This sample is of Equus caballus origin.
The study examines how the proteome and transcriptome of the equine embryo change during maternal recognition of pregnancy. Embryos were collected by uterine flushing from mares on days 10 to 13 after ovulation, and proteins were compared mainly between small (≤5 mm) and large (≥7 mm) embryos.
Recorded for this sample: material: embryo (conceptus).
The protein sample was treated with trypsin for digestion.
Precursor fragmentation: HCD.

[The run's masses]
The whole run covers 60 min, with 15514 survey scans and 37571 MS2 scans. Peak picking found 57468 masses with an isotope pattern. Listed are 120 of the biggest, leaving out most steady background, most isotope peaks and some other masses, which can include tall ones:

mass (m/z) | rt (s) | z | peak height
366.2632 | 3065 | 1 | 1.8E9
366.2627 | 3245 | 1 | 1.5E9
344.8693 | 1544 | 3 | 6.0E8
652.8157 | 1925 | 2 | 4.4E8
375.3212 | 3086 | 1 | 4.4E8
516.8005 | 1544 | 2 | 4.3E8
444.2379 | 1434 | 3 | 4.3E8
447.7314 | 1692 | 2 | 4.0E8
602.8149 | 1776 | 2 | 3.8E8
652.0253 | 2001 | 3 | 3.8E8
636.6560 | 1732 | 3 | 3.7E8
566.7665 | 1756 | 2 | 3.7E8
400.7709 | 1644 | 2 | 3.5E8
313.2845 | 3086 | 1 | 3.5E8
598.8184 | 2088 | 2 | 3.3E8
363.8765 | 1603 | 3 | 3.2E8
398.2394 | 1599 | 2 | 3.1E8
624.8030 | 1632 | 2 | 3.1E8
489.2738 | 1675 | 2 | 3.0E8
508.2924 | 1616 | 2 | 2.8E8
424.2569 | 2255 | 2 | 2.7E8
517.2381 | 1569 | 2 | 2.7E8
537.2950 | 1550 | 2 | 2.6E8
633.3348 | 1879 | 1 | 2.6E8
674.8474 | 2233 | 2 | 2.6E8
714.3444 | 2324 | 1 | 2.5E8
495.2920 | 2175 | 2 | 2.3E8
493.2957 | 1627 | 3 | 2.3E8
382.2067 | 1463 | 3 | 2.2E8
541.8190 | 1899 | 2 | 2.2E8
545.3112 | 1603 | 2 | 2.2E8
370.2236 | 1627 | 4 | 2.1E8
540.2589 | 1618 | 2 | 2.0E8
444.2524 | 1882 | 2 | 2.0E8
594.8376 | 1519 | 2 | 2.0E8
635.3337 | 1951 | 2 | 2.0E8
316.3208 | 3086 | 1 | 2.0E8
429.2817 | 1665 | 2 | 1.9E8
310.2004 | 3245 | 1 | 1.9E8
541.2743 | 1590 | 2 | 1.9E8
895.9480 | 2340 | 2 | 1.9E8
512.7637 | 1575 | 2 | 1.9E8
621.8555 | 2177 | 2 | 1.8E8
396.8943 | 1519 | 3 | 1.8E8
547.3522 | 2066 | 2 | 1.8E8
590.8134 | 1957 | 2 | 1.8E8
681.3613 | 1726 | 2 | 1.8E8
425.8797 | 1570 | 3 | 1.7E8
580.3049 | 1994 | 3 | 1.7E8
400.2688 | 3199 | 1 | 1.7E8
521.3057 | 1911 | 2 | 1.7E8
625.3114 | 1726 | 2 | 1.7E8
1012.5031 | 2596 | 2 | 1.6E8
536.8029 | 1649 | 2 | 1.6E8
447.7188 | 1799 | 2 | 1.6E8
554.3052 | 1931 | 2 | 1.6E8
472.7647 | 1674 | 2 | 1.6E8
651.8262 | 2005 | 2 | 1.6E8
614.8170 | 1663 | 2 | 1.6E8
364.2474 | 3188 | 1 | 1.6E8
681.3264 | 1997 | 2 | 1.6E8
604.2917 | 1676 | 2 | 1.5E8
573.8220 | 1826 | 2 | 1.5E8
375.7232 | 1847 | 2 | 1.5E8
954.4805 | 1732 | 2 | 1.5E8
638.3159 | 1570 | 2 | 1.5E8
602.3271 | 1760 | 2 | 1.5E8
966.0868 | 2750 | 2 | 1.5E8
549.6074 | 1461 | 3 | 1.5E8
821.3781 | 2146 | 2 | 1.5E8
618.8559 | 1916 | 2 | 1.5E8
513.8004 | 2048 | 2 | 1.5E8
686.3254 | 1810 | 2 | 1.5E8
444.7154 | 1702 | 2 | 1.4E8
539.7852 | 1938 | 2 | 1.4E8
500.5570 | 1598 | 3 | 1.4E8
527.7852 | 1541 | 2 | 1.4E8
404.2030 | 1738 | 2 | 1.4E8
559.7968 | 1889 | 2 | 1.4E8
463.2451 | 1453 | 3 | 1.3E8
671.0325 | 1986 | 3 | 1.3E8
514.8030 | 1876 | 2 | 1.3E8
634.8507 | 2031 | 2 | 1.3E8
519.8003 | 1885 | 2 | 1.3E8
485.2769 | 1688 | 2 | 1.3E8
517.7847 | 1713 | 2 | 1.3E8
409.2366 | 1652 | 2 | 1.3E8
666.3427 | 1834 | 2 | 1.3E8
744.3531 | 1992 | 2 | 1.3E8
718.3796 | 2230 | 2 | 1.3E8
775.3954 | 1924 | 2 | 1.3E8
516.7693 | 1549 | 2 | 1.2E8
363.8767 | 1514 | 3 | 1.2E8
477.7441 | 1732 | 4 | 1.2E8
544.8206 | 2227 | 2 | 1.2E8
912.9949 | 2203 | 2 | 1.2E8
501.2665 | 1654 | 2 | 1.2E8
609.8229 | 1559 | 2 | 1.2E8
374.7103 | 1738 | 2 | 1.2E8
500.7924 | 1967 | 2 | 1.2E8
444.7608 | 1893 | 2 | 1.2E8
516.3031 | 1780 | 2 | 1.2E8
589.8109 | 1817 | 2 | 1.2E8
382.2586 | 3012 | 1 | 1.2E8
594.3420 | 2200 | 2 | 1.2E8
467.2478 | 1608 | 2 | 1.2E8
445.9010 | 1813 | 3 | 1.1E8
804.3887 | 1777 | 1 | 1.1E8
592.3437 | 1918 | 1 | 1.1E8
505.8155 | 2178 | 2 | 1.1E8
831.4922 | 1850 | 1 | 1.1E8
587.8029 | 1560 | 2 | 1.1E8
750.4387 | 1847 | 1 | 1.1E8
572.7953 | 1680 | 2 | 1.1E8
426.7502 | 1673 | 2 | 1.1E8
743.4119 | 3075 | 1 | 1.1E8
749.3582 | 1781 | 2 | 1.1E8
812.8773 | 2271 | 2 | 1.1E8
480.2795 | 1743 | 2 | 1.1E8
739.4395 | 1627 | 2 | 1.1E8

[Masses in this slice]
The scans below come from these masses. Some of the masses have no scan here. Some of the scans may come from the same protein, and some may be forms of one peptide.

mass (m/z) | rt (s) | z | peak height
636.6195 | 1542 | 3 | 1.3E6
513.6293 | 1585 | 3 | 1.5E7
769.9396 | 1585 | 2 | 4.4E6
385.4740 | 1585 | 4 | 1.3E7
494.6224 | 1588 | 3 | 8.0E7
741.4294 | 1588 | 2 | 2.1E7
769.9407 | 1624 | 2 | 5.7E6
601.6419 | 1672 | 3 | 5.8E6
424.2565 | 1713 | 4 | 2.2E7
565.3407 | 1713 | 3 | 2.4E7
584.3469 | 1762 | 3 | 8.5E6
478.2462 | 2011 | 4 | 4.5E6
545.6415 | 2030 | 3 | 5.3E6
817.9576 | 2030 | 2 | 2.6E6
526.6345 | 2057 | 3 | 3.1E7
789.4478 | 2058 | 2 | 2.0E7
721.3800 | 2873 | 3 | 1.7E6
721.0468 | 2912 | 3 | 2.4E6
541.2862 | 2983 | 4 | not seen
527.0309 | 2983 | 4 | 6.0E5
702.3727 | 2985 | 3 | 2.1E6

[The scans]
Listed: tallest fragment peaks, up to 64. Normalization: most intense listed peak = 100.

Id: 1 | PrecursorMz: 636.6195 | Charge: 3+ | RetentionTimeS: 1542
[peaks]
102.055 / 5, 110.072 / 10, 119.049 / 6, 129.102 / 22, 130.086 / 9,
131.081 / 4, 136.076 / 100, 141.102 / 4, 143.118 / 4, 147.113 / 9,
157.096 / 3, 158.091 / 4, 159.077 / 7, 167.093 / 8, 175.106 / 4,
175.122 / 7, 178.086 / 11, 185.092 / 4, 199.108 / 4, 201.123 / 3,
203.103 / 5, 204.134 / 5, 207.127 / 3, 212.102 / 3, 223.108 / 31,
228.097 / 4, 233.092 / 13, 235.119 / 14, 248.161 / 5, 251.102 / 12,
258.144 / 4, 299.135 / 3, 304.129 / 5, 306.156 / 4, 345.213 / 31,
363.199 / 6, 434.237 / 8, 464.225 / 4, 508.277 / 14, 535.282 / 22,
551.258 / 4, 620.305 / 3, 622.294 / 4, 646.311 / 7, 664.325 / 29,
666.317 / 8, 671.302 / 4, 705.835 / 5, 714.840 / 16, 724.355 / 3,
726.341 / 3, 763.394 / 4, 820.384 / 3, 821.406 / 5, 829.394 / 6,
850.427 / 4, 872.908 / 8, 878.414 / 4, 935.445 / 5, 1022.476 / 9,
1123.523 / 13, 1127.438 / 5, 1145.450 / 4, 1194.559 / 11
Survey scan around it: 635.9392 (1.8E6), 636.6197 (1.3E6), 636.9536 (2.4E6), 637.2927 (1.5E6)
Fragment assignments:
y1: 175.122
y3: 363.199
y4: 434.237
y5: 535.282
y6: 664.325
y7: 763.394
y8: 850.427
y10: 1022.476
b2: 203.103
b6: 726.341
b10: 1145.450
y1-NH3: 158.091
y6-H2O: 646.311
b2-H2O: 185.092
b10-H2O: 1127.438
a2: 175.106
imm E: 102.055
imm H: 110.072
Peptide: TTDLH[Carbamidomethyl]TC[Carbamidomethyl]GDSVETASTR, low; alternatively TTD[Carbamidomethyl]LHTC[Carbamidomethyl]GDSVETASTR, very low
From: Pantetheinase (VNN1, F6Z129), if the peptide is right

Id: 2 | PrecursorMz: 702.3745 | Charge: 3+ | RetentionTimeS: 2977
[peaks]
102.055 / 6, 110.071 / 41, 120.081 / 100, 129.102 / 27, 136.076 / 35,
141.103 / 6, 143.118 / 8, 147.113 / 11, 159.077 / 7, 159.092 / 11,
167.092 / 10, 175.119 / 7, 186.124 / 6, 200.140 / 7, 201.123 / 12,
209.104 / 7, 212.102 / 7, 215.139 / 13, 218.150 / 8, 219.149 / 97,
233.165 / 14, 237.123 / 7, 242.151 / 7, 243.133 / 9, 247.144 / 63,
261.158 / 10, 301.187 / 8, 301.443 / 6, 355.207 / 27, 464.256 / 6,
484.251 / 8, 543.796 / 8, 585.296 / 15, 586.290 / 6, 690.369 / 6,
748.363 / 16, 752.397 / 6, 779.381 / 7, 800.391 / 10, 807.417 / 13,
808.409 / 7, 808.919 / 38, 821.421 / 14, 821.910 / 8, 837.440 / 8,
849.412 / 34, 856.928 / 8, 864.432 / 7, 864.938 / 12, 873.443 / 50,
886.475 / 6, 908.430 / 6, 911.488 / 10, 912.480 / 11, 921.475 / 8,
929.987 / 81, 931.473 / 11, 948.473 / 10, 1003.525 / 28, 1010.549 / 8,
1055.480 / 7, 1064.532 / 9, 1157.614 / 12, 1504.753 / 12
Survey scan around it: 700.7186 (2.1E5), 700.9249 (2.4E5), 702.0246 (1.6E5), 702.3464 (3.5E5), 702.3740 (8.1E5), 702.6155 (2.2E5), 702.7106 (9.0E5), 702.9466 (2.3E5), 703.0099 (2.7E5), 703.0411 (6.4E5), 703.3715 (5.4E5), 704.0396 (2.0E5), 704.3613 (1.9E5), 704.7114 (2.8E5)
Fragment assignments:
y1: 147.113
y2: 218.150
y3: 355.207
y4: 484.251
y5: 585.296
y6: 748.363
y7: 849.412
y8: 948.473
y14++: 808.919
y15++: 873.443
y16++: 929.987
y17++: 1003.525
b2: 247.144
b9++: 543.796
b10: 1157.614
y1-H2O: 129.102
y2-H2O: 200.140
y2-NH3: 201.123
y15-H2O++: 864.432
y15-NH3++: 864.938
y16-NH3++: 921.475
b5-NH3: 586.290
b13-NH3++: 752.397
a2: 219.149
internal HA: 209.104
internal LE-CO: 215.139
internal FL-CO: 233.165
internal LE: 243.133
internal FL: 261.158
imm E: 102.055
imm H: 110.071
imm F: 120.081
imm Y: 136.076
Peptide: VFLENVIRDAVTYTEHAK, very high
From: Histone H4 (A0A9L0RSJ9)

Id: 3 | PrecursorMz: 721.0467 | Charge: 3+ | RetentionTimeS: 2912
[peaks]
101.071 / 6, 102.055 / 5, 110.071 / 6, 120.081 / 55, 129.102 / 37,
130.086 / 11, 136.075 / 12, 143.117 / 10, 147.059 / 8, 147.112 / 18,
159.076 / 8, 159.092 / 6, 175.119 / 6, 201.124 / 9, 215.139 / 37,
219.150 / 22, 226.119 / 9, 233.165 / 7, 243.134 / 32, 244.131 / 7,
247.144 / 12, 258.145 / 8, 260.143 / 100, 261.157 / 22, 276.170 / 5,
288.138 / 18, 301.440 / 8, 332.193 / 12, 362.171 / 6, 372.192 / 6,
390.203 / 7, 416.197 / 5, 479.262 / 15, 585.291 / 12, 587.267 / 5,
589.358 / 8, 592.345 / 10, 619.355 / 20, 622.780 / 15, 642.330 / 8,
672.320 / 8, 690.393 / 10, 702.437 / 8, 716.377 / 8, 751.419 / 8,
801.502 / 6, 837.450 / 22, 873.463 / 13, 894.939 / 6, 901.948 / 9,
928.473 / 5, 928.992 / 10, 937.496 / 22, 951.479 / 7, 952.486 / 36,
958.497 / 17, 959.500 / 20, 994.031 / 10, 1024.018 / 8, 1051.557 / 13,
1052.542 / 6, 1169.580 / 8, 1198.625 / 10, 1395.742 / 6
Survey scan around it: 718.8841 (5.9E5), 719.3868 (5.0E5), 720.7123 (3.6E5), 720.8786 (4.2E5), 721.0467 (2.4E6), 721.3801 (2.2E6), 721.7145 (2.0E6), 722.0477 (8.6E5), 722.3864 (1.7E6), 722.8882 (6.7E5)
Fragment assignments:
y1: 147.112
y2: 261.157
y3: 332.193
y4: 479.262
y5: 592.345
y15++: 873.463
y16++: 937.496
y17++: 994.031
b2: 288.138
b3: 416.197
b9++: 587.267
b10++: 622.780
b11++: 672.320
y1-H2O: 129.102
y1-NH3: 130.086
y2-NH3: 244.131
y7-NH3: 801.502
y16-NH3++: 928.992
a1: 147.059
a2: 260.143
internal EL-CO: 215.139
internal EL: 243.134
imm Q: 101.071
imm E: 102.055
imm F: 120.081
Peptide: [Carbamyl]-MLQEDELRDAVLLLFANK, high
From: ADP-ribosylation factor (ARF4, A0A9L0TB36)

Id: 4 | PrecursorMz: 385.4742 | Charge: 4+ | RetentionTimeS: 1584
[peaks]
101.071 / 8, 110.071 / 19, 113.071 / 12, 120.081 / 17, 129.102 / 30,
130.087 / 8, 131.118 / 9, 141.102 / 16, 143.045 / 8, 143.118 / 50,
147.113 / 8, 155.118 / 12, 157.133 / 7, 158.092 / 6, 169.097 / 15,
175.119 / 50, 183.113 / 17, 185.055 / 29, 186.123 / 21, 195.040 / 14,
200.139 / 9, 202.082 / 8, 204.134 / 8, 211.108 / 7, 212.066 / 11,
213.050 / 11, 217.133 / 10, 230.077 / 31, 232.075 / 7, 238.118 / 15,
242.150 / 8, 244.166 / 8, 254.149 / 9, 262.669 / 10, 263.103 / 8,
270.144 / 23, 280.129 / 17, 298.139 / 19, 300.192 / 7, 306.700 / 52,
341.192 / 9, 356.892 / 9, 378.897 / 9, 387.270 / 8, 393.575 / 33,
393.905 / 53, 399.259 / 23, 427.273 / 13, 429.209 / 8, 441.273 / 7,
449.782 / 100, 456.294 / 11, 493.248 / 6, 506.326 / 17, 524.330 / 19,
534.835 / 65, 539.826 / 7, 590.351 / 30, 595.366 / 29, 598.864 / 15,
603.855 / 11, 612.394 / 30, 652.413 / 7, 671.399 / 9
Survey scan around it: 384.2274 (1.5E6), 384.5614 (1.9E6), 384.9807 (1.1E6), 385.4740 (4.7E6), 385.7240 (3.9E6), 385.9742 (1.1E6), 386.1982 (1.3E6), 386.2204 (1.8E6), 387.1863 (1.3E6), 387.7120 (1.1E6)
Fragment assignments:
y1: 175.119
y5: 612.394
y5++: 306.700
y6++: 399.259
y7++: 449.782
y7+++: 300.192
y8++: 506.326
y9++: 534.835
y9+++: 356.892
y10++: 598.864
b2: 230.077
y1-NH3: 158.092
y3-NH3: 427.273
y5-NH3: 595.366
y7-NH3++: 441.273
y10-NH3++: 590.351
b2-H2O: 212.066
b2-NH3: 213.050
a2: 202.082
internal PA-CO: 141.102
internal PA: 169.097
internal IQ: 242.150
imm Q: 101.071
Peptide: DNIQGITK[Carbamidomethyl]PAIRR, high
From: Histone H4 (A0A9L0RSJ9)

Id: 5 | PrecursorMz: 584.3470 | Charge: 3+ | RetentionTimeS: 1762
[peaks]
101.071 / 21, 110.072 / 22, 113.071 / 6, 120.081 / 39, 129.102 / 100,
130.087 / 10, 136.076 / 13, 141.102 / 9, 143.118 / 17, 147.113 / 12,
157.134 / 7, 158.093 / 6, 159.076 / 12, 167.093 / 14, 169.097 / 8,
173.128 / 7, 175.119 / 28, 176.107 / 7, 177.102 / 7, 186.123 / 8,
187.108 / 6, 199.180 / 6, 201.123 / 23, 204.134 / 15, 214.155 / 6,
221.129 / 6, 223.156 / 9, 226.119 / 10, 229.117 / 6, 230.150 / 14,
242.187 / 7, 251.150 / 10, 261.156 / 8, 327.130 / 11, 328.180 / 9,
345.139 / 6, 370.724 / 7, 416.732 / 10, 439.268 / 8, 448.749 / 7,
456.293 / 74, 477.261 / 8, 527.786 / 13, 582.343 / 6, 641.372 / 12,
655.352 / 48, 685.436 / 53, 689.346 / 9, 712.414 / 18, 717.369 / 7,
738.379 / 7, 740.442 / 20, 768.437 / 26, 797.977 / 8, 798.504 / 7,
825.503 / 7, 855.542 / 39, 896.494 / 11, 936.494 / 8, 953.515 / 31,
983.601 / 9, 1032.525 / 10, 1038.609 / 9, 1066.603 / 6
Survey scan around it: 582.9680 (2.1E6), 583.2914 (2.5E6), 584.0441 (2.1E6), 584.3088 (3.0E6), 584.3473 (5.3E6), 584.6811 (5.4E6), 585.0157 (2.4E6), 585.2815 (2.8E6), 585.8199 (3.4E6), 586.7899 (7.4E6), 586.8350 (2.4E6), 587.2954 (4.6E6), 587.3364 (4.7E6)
Fragment assignments:
y1: 175.119
y4: 456.293
y6: 685.436
y8: 855.542
y9: 983.601
y14++: 797.977
b5: 655.352
b5++: 328.180
b6: 768.437
b7: 896.494
b7++: 448.749
b8: 953.515
b8++: 477.261
b9: 1066.603
y1-NH3: 158.093
y4-NH3: 439.268
b8-NH3: 936.494
a1: 129.102
a2: 242.187
a6: 740.442
a9: 1038.609
internal PA-CO: 141.102
internal PA: 169.097
internal TK: 230.150
imm Q: 101.071
Peptide: [Carbamidomethyl]-VLRDNIQGITKPAIR, moderate; alternatively VLRD[Carbamidomethyl]NIQGITKPAIR, very low
From: Histone H4 (A0A9L0RSJ9), if the peptide is right

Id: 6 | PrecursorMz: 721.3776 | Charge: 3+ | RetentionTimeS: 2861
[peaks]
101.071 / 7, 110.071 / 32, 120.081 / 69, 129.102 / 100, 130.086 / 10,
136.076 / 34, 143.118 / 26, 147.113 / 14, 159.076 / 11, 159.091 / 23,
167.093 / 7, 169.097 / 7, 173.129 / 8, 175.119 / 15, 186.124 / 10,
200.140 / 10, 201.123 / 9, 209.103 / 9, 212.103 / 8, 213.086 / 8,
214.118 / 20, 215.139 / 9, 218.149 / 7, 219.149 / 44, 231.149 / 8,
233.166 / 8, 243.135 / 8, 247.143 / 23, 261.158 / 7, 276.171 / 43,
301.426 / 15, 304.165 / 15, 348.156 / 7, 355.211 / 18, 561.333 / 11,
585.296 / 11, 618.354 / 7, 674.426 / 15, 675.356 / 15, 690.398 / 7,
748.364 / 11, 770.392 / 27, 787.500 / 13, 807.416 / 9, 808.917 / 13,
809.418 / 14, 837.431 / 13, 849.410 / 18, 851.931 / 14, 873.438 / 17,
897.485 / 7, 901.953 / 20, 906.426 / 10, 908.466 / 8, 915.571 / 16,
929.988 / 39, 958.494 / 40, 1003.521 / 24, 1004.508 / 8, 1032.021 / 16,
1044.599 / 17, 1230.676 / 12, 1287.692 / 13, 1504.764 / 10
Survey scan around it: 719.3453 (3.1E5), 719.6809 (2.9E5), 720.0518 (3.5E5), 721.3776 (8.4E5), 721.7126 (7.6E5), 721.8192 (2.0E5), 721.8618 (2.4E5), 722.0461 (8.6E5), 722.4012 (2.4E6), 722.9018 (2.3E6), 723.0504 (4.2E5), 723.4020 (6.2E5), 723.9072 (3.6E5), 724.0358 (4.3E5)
Fragment assignments:
y1: 147.113
y2: 218.149
y3: 355.211
y5: 585.296
y6: 748.364
y7: 849.410
y14++: 837.431
y15++: 901.953
y16++: 958.494
y17++: 1032.021
b2: 247.143
y1-H2O: 129.102
y1-NH3: 130.086
y2-H2O: 200.140
y2-NH3: 201.123
a2: 219.149
imm H: 110.071
imm F: 120.081
imm Y: 136.076
Peptide: VFLENVIRD[Carbamidomethyl]AVTYTEHAK, very low; alternatively [Carbamidomethyl]-VFLENVIRDAVTYTEHAK, very low; alternatively VFLE[Carbamidomethyl]NVIRDAVTYTEHAK, very low
From: Histone H4 (A0A9L0RSJ9), if the peptide is right

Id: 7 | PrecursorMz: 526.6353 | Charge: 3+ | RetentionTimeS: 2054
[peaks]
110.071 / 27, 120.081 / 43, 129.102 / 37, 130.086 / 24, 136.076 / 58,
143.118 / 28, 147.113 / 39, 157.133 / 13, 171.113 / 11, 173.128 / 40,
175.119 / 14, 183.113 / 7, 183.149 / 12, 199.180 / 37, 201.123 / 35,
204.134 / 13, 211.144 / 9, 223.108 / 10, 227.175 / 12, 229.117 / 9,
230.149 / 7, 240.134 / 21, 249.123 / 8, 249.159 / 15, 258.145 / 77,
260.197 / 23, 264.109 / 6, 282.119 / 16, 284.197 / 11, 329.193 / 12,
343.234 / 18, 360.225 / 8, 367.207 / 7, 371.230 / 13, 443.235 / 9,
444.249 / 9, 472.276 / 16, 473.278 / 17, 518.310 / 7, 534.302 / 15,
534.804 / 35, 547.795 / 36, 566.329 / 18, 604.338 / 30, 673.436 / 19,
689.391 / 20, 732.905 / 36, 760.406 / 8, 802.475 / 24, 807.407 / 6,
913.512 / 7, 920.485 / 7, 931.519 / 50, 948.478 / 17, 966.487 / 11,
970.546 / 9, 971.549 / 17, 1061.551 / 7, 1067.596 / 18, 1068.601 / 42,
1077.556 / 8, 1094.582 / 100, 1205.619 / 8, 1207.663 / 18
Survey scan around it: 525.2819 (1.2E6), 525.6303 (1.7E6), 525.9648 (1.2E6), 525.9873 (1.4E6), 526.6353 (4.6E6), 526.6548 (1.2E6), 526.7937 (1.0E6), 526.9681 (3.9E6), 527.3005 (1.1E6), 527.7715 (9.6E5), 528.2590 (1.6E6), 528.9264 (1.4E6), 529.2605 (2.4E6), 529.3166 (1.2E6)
Fragment assignments:
y1: 147.113
y2: 260.197
y6: 673.436
y7: 802.475
y8: 931.519
y9: 1094.582
y9++: 547.795
y10: 1207.663
y10++: 604.338
y12++: 689.391
y13++: 732.905
b2: 201.123
b3: 258.145
b4: 371.230
y1-H2O: 129.102
y1-NH3: 130.086
y8-H2O: 913.512
y9-NH3: 1077.556
b2-H2O: 183.113
b3-H2O: 240.134
a2: 173.128
a3: 230.149
a4: 343.234
internal GL-CO: 143.118
internal GL: 171.113
internal LI-CO: 199.180
internal LI: 227.175
internal GLI: 284.197
imm Y: 136.076
Peptide: ISGLIYEETRGVLK, very high
From: Histone H4 (A0A9L0RSJ9)

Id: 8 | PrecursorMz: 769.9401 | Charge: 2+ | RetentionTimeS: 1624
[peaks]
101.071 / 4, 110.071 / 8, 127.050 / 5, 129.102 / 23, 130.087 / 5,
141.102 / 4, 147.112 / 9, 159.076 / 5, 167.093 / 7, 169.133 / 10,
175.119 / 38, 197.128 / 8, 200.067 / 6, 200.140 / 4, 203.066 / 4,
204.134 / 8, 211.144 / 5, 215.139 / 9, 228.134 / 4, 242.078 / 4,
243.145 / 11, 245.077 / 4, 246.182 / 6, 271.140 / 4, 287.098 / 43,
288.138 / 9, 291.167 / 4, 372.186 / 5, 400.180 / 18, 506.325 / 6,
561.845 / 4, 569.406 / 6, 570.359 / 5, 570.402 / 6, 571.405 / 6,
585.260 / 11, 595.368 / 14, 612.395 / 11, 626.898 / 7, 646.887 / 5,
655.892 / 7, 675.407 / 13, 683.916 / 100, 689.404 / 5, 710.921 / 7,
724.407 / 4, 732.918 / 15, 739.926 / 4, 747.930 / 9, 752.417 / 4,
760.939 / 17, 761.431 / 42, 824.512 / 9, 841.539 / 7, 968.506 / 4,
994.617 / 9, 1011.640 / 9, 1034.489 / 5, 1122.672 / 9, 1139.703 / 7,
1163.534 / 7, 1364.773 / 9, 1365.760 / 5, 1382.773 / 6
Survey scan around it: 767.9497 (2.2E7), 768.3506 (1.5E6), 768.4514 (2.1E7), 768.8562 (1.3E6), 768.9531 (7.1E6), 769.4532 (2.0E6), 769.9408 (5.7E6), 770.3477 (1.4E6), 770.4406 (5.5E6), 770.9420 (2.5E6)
Fragment assignments:
y1: 175.119
y5: 612.395
y7: 841.539
y9: 1011.640
y9++: 506.325
y10: 1139.703
y10++: 570.359
y11++: 626.898
y12++: 683.916
b2: 287.098
b3: 400.180
b5: 585.260
b12: 1364.773
y5-NH3: 595.368
y7-NH3: 824.512
y9-NH3: 994.617
y10-NH3: 1122.672
y10-NH3++: 561.845
y12-NH3++: 675.407
a3: 372.186
p-H2O++: 760.939
p-NH3++: 761.431
internal IT-H2O: 197.128
internal NI-CO: 200.140
internal IT: 215.139
internal NI: 228.134
imm Q: 101.071
Peptide: [Carbamidomethyl]-DNIQGITKPAIRR, moderate; alternatively D[Carbamidomethyl]NIQGITKPAIRR, very low
From: Histone H4 (A0A9L0RSJ9)

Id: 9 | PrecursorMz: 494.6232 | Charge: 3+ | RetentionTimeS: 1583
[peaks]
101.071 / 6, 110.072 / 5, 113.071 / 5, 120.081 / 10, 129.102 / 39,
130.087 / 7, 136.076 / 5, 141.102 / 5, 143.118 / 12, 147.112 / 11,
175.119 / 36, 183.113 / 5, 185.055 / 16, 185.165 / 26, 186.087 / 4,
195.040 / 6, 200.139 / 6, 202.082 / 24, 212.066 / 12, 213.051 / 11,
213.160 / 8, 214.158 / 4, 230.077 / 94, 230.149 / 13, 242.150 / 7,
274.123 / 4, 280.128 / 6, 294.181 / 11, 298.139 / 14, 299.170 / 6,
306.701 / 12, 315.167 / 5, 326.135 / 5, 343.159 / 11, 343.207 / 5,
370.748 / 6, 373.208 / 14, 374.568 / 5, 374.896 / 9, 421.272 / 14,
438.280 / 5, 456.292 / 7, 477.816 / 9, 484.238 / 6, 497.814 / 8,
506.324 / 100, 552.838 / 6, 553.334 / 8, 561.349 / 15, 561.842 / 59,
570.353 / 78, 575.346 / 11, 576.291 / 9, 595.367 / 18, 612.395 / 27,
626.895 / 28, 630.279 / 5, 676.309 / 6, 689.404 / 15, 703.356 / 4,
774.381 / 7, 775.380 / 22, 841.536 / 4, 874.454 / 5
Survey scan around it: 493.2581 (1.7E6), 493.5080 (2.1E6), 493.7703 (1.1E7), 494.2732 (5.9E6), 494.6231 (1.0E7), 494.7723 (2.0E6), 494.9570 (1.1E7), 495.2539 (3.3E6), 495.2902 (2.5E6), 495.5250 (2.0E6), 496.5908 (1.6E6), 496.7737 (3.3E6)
Relative to scan 4, this peptide measures about 57.02 Da lighter. Shared peaks include that scan's b2, y1, y5 and y5++. Shifted by that mass, divided by the ion's charge: scan 4's y6++ to 370.748, y7++ to 421.272, y8++ to 477.816, y9++ to 506.324, y10++ to 570.353.
Fragment assignments:
y1: 175.119
y5: 612.395
y5++: 306.701
y6++: 370.748
y7: 841.536
y7++: 421.272
y8++: 477.816
y9++: 506.324
y10++: 570.353
y11++: 626.895
b2: 230.077
b3: 343.159
y5-NH3: 595.367
y9-NH3++: 497.814
y10-H2O++: 561.349
y10-NH3++: 561.842
b2-H2O: 212.066
b2-NH3: 213.051
b3-NH3: 326.135
a2: 202.082
a3: 315.167
internal QG: 186.087
internal TK: 230.149
internal IQ: 242.150
internal IQG: 299.170
internal PAIR: 438.280
imm Q: 101.071
Peptide: DNIQGITKPAIRR, very high
From: Histone H4 (A0A9L0RSJ9)

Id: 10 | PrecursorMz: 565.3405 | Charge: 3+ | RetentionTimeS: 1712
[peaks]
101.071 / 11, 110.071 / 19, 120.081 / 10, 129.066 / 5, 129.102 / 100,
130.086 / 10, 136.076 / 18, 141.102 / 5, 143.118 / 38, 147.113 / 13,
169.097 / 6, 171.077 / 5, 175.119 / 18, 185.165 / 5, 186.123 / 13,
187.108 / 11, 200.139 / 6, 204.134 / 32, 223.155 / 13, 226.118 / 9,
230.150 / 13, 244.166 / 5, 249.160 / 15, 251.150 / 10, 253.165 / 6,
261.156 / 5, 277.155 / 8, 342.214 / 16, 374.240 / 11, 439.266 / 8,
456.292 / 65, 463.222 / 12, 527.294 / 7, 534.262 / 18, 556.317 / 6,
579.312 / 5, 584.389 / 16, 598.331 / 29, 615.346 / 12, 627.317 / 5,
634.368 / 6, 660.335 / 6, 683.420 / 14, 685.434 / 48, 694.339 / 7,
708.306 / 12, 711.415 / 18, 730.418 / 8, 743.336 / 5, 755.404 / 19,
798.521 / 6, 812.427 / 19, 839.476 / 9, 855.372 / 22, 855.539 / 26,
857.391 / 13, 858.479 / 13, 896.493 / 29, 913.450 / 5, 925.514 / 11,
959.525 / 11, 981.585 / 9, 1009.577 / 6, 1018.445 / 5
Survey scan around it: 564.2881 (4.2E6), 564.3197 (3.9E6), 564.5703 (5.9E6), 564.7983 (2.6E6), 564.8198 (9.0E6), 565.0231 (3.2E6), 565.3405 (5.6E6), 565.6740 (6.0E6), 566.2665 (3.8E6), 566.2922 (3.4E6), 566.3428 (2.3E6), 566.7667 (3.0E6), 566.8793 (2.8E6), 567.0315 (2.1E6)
Fragment assignments:
y1: 175.119
y4: 456.292
y5: 584.389
y6: 685.434
y7: 798.521
y8: 855.539
b5: 598.331
b6: 711.415
b7: 839.476
b8: 896.493
b9: 1009.577
y3-NH3: 342.214
y4-NH3: 439.266
a2: 185.165
a6: 683.420
a9: 981.585
imm Q: 101.071
Peptide: VLRDNIQGITKPAIR, very high
From: Histone H4 (A0A9L0RSJ9)

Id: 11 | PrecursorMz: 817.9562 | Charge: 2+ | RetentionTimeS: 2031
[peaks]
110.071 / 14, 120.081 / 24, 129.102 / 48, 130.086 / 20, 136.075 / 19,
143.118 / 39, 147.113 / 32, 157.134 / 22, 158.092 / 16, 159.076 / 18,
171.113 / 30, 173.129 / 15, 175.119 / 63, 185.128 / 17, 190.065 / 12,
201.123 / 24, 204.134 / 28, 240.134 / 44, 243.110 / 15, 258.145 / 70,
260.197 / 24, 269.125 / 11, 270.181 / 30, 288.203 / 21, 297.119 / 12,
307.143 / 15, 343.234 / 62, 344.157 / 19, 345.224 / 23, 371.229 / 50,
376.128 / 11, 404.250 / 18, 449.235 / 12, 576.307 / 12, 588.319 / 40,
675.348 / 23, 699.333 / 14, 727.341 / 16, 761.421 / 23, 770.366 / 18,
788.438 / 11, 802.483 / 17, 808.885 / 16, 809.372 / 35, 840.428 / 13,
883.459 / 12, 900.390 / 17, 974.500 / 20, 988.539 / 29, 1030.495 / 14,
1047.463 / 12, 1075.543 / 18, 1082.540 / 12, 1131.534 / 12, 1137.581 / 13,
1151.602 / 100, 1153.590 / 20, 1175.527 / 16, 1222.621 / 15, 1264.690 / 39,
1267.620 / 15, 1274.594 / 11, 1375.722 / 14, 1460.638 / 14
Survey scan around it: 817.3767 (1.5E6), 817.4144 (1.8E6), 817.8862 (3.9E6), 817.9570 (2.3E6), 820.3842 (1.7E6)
Against scan 7, this peptide measures about 57.01 Da heavier. Recurring here: that scan's b2, b3, b4, y1, y2 and y7. Moved by the same mass, divided by the ion's charge: that scan's y8 to 988.539, y9 to 1151.602, y9++ to 576.307, y10 to 1264.690, y13++ to 761.421.
Fragment assignments:
y1: 147.113
y2: 260.197
y7: 802.483
y8: 988.539
y9: 1151.602
y9++: 576.307
y10: 1264.690
y13++: 761.421
b2: 201.123
b3: 258.145
b4: 371.229
b12: 1375.722
y1-H2O: 129.102
y1-NH3: 130.086
b3-H2O: 240.134
a2: 173.129
a4: 343.234
internal GVL: 270.181
imm Y: 136.075
Peptide: ISGLIYE[Carbamidomethyl]ETRGVLK, moderate
From: Histone H4 (A0A9L0RSJ9), if the peptide is right

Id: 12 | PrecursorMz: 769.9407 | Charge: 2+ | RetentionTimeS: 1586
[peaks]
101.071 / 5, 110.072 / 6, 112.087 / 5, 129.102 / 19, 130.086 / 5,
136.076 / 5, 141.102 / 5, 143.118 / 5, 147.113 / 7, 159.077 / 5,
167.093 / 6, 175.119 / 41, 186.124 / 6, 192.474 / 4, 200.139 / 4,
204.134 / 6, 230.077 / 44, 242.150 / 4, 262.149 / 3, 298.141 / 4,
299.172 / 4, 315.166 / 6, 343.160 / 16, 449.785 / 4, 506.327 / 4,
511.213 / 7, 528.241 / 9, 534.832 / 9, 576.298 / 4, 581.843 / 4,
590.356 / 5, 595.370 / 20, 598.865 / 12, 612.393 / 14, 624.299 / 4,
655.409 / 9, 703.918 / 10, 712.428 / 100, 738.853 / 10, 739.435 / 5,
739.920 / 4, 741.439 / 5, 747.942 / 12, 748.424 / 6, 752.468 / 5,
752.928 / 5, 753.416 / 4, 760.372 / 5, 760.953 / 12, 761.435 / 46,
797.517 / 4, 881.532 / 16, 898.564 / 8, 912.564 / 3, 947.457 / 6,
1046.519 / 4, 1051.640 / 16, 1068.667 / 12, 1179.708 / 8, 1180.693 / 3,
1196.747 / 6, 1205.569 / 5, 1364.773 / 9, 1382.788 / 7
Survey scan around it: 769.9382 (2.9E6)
Same neutral mass as scan 4, at another charge and at about the same time. Recurring here: scan 4's b2, y1, y5, y7++, y8++, y9++ and y10++.
Fragment assignments:
y1: 175.119
y5: 612.393
y6: 797.517
y7: 898.564
y7++: 449.785
y8++: 506.327
y9: 1068.667
y9++: 534.832
y10++: 598.865
y11++: 655.409
y12++: 712.428
b2: 230.077
b3: 343.160
b5: 528.241
b12: 1364.773
y5-NH3: 595.370
y7-NH3: 881.532
y9-NH3: 1051.640
y10-NH3: 1179.708
y10-NH3++: 590.356
y12-NH3++: 703.918
b5-NH3: 511.213
b6-NH3: 624.299
a3: 315.166
p-NH3++: 761.435
internal IQ: 242.150
internal IQG: 299.172
imm Q: 101.071
imm R-NH3: 112.087
Peptide: DNIQGITK[Carbamidomethyl]PAIRR, high
From: Histone H4 (A0A9L0RSJ9)

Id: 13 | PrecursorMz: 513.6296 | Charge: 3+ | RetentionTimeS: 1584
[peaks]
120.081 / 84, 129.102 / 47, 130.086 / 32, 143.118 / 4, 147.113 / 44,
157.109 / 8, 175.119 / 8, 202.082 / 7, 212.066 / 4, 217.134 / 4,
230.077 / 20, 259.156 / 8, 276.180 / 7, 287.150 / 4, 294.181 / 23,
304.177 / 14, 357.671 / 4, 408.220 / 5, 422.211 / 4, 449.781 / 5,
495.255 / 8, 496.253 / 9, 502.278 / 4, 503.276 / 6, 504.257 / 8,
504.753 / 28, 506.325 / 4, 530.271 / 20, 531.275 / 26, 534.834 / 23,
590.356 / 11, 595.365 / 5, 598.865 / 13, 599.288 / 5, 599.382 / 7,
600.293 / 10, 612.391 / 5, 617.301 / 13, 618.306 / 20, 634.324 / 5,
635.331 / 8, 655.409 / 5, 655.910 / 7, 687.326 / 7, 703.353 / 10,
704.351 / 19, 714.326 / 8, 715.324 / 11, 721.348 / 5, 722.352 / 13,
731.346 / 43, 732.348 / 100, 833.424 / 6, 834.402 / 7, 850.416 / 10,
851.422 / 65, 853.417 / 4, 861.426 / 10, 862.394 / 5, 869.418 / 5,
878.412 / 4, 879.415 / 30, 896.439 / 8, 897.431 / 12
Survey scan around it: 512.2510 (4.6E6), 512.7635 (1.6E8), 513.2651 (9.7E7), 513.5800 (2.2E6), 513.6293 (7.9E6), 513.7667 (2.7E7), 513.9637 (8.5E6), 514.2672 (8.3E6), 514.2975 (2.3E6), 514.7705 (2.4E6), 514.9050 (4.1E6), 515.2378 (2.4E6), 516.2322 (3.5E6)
Fragment assignments:
y1: 175.119
y5: 612.391
y7++: 449.781
y8++: 506.325
y9++: 534.834
y10++: 598.865
y11++: 655.409
b2: 230.077
y1-H2O: 157.109
y5-NH3: 595.365
y10-NH3++: 590.356
b2-H2O: 212.066
b9-NH3++: 504.257
a2: 202.082
y11++ 13C: 655.910
Peptide: DNIQGITK[Carbamidomethyl]PAIRR, low
From: Histone H4 (A0A9L0RSJ9), if the peptide is right

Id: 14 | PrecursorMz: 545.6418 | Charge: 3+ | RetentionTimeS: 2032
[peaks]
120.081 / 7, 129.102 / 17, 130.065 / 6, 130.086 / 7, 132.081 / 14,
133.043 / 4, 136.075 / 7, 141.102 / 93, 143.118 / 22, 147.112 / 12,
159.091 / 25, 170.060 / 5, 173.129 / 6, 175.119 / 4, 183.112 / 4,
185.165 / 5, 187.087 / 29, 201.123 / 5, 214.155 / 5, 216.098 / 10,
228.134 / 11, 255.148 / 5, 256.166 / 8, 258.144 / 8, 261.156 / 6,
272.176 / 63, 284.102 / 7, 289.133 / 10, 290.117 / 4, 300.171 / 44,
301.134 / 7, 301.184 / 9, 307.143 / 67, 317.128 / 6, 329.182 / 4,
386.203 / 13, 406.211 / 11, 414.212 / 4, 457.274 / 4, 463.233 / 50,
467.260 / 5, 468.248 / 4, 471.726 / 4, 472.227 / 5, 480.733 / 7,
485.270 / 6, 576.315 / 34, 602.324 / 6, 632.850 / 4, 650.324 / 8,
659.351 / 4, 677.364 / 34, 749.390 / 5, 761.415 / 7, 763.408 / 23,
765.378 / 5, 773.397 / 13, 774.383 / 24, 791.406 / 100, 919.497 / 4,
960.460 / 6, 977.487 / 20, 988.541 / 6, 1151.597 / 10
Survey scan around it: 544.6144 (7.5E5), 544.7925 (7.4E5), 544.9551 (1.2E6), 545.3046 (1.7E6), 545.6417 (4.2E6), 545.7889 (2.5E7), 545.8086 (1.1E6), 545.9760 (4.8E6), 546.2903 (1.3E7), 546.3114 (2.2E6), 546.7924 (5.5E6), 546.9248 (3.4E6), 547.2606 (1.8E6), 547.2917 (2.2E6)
Fragment assignments:
y1: 147.112
y8: 988.541
y9: 1151.597
y10++: 632.850
y13++: 761.415
b2: 201.123
b3: 258.144
y1-H2O: 129.102
y1-NH3: 130.086
b2-H2O: 183.112
a2: 173.129
imm Y: 136.075
Peptide: ISGLIYE[Carbamidomethyl]ETRGVLK, very low; alternatively ISGLIYEE[Carbamidomethyl]TRGVLK, very low
From: Histone H4 (A0A9L0RSJ9), if the peptide is right

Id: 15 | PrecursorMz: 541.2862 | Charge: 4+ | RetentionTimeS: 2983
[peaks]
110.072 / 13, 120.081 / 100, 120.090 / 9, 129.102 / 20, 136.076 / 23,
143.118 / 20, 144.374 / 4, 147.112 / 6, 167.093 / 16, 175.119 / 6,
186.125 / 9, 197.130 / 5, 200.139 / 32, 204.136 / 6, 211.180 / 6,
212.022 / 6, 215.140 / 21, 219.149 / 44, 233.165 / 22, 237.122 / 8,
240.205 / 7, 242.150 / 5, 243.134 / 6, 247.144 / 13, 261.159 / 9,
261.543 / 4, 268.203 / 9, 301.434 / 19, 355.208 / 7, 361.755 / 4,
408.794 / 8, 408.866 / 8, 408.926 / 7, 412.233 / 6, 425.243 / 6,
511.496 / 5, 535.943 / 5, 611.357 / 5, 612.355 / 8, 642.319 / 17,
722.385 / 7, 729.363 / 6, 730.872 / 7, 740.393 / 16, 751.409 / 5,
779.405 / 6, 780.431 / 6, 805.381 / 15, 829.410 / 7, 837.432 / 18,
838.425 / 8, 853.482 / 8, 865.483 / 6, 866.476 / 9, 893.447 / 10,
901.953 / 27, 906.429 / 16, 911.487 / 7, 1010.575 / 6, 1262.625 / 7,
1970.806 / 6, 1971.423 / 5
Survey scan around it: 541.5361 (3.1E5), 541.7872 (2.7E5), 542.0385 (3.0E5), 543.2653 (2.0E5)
Fragment assignments:
y1: 147.112
y3: 355.208
y5: 642.319
y6: 805.381
y7: 906.429
y12++: 730.872
y14++: 837.432
y15++: 901.953
b2: 247.144
y1-H2O: 129.102
y2-H2O: 200.139
y15-NH3++: 893.447
a2: 219.149
internal LE-CO: 215.140
internal FL-CO: 233.165
internal LE: 243.134
internal FL: 261.159
imm H: 110.072
imm F: 120.081
imm Y: 136.076
Peptide: VFLENVIRDAVTYTE[Carbamidomethyl]HAK, low; alternatively VFLENVIRDAVTYTEH[Carbamidomethyl]AK, very low
From: Histone H4 (A0A9L0RSJ9), if the peptide is right

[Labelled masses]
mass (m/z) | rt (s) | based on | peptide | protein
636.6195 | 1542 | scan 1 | TTDLH[Carbamidomethyl]TC[Carbamidomethyl]GDSVETASTR (only a guess) | VNN1, if the peptide is right
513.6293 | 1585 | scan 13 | DNIQGITK[Carbamidomethyl]PAIRR (only a guess) | Histone H4 (A0A9L0RSJ9), if the peptide is right
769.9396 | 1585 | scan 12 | DNIQGITK[Carbamidomethyl]PAIRR | Histone H4 (A0A9L0RSJ9)
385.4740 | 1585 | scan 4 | DNIQGITK[Carbamidomethyl]PAIRR | Histone H4 (A0A9L0RSJ9)
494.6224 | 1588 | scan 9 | DNIQGITKPAIRR | Histone H4 (A0A9L0RSJ9)
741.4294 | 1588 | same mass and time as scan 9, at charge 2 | DNIQGITKPAIRR | Histone H4 (A0A9L0RSJ9)
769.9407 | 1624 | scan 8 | [Carbamidomethyl]-DNIQGITKPAIRR (site uncertain) | Histone H4 (A0A9L0RSJ9)
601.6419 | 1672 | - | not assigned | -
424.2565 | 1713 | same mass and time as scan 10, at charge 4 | VLRDNIQGITKPAIR | Histone H4 (A0A9L0RSJ9)
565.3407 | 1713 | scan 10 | VLRDNIQGITKPAIR | Histone H4 (A0A9L0RSJ9)
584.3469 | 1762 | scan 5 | [Carbamidomethyl]-VLRDNIQGITKPAIR (uncertain) | Histone H4 (A0A9L0RSJ9), if the peptide is right
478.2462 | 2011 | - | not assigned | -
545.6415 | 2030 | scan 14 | ISGLIYE[Carbamidomethyl]ETRGVLK (only a guess) | Histone H4 (A0A9L0RSJ9), if the peptide is right
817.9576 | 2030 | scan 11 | ISGLIYE[Carbamidomethyl]ETRGVLK (uncertain) | Histone H4 (A0A9L0RSJ9), if the peptide is right
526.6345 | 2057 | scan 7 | ISGLIYEETRGVLK | Histone H4 (A0A9L0RSJ9)
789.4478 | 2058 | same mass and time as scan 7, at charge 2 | ISGLIYEETRGVLK | Histone H4 (A0A9L0RSJ9)
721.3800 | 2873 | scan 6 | VFLENVIRD[Carbamidomethyl]AVTYTEHAK (only a guess) | Histone H4 (A0A9L0RSJ9), if the peptide is right
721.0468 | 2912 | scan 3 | [Carbamyl]-MLQEDELRDAVLLLFANK | ARF4
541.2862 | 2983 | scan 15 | VFLENVIRDAVTYTE[Carbamidomethyl]HAK (only a guess) | Histone H4 (A0A9L0RSJ9), if the peptide is right
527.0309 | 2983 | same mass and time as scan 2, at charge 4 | VFLENVIRDAVTYTEHAK | Histone H4 (A0A9L0RSJ9)
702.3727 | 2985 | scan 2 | VFLENVIRDAVTYTEHAK | Histone H4 (A0A9L0RSJ9)

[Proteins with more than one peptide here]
- Scans 2, 4, 7, 8, 9, 10 and 12: 4 peptides of Histone H4 (A0A9L0RSJ9). These scans cover residues 106-121 and 131-162 of its 187 residues. Scans 5, 6, 11, 13, 14 and 15 may belong here too.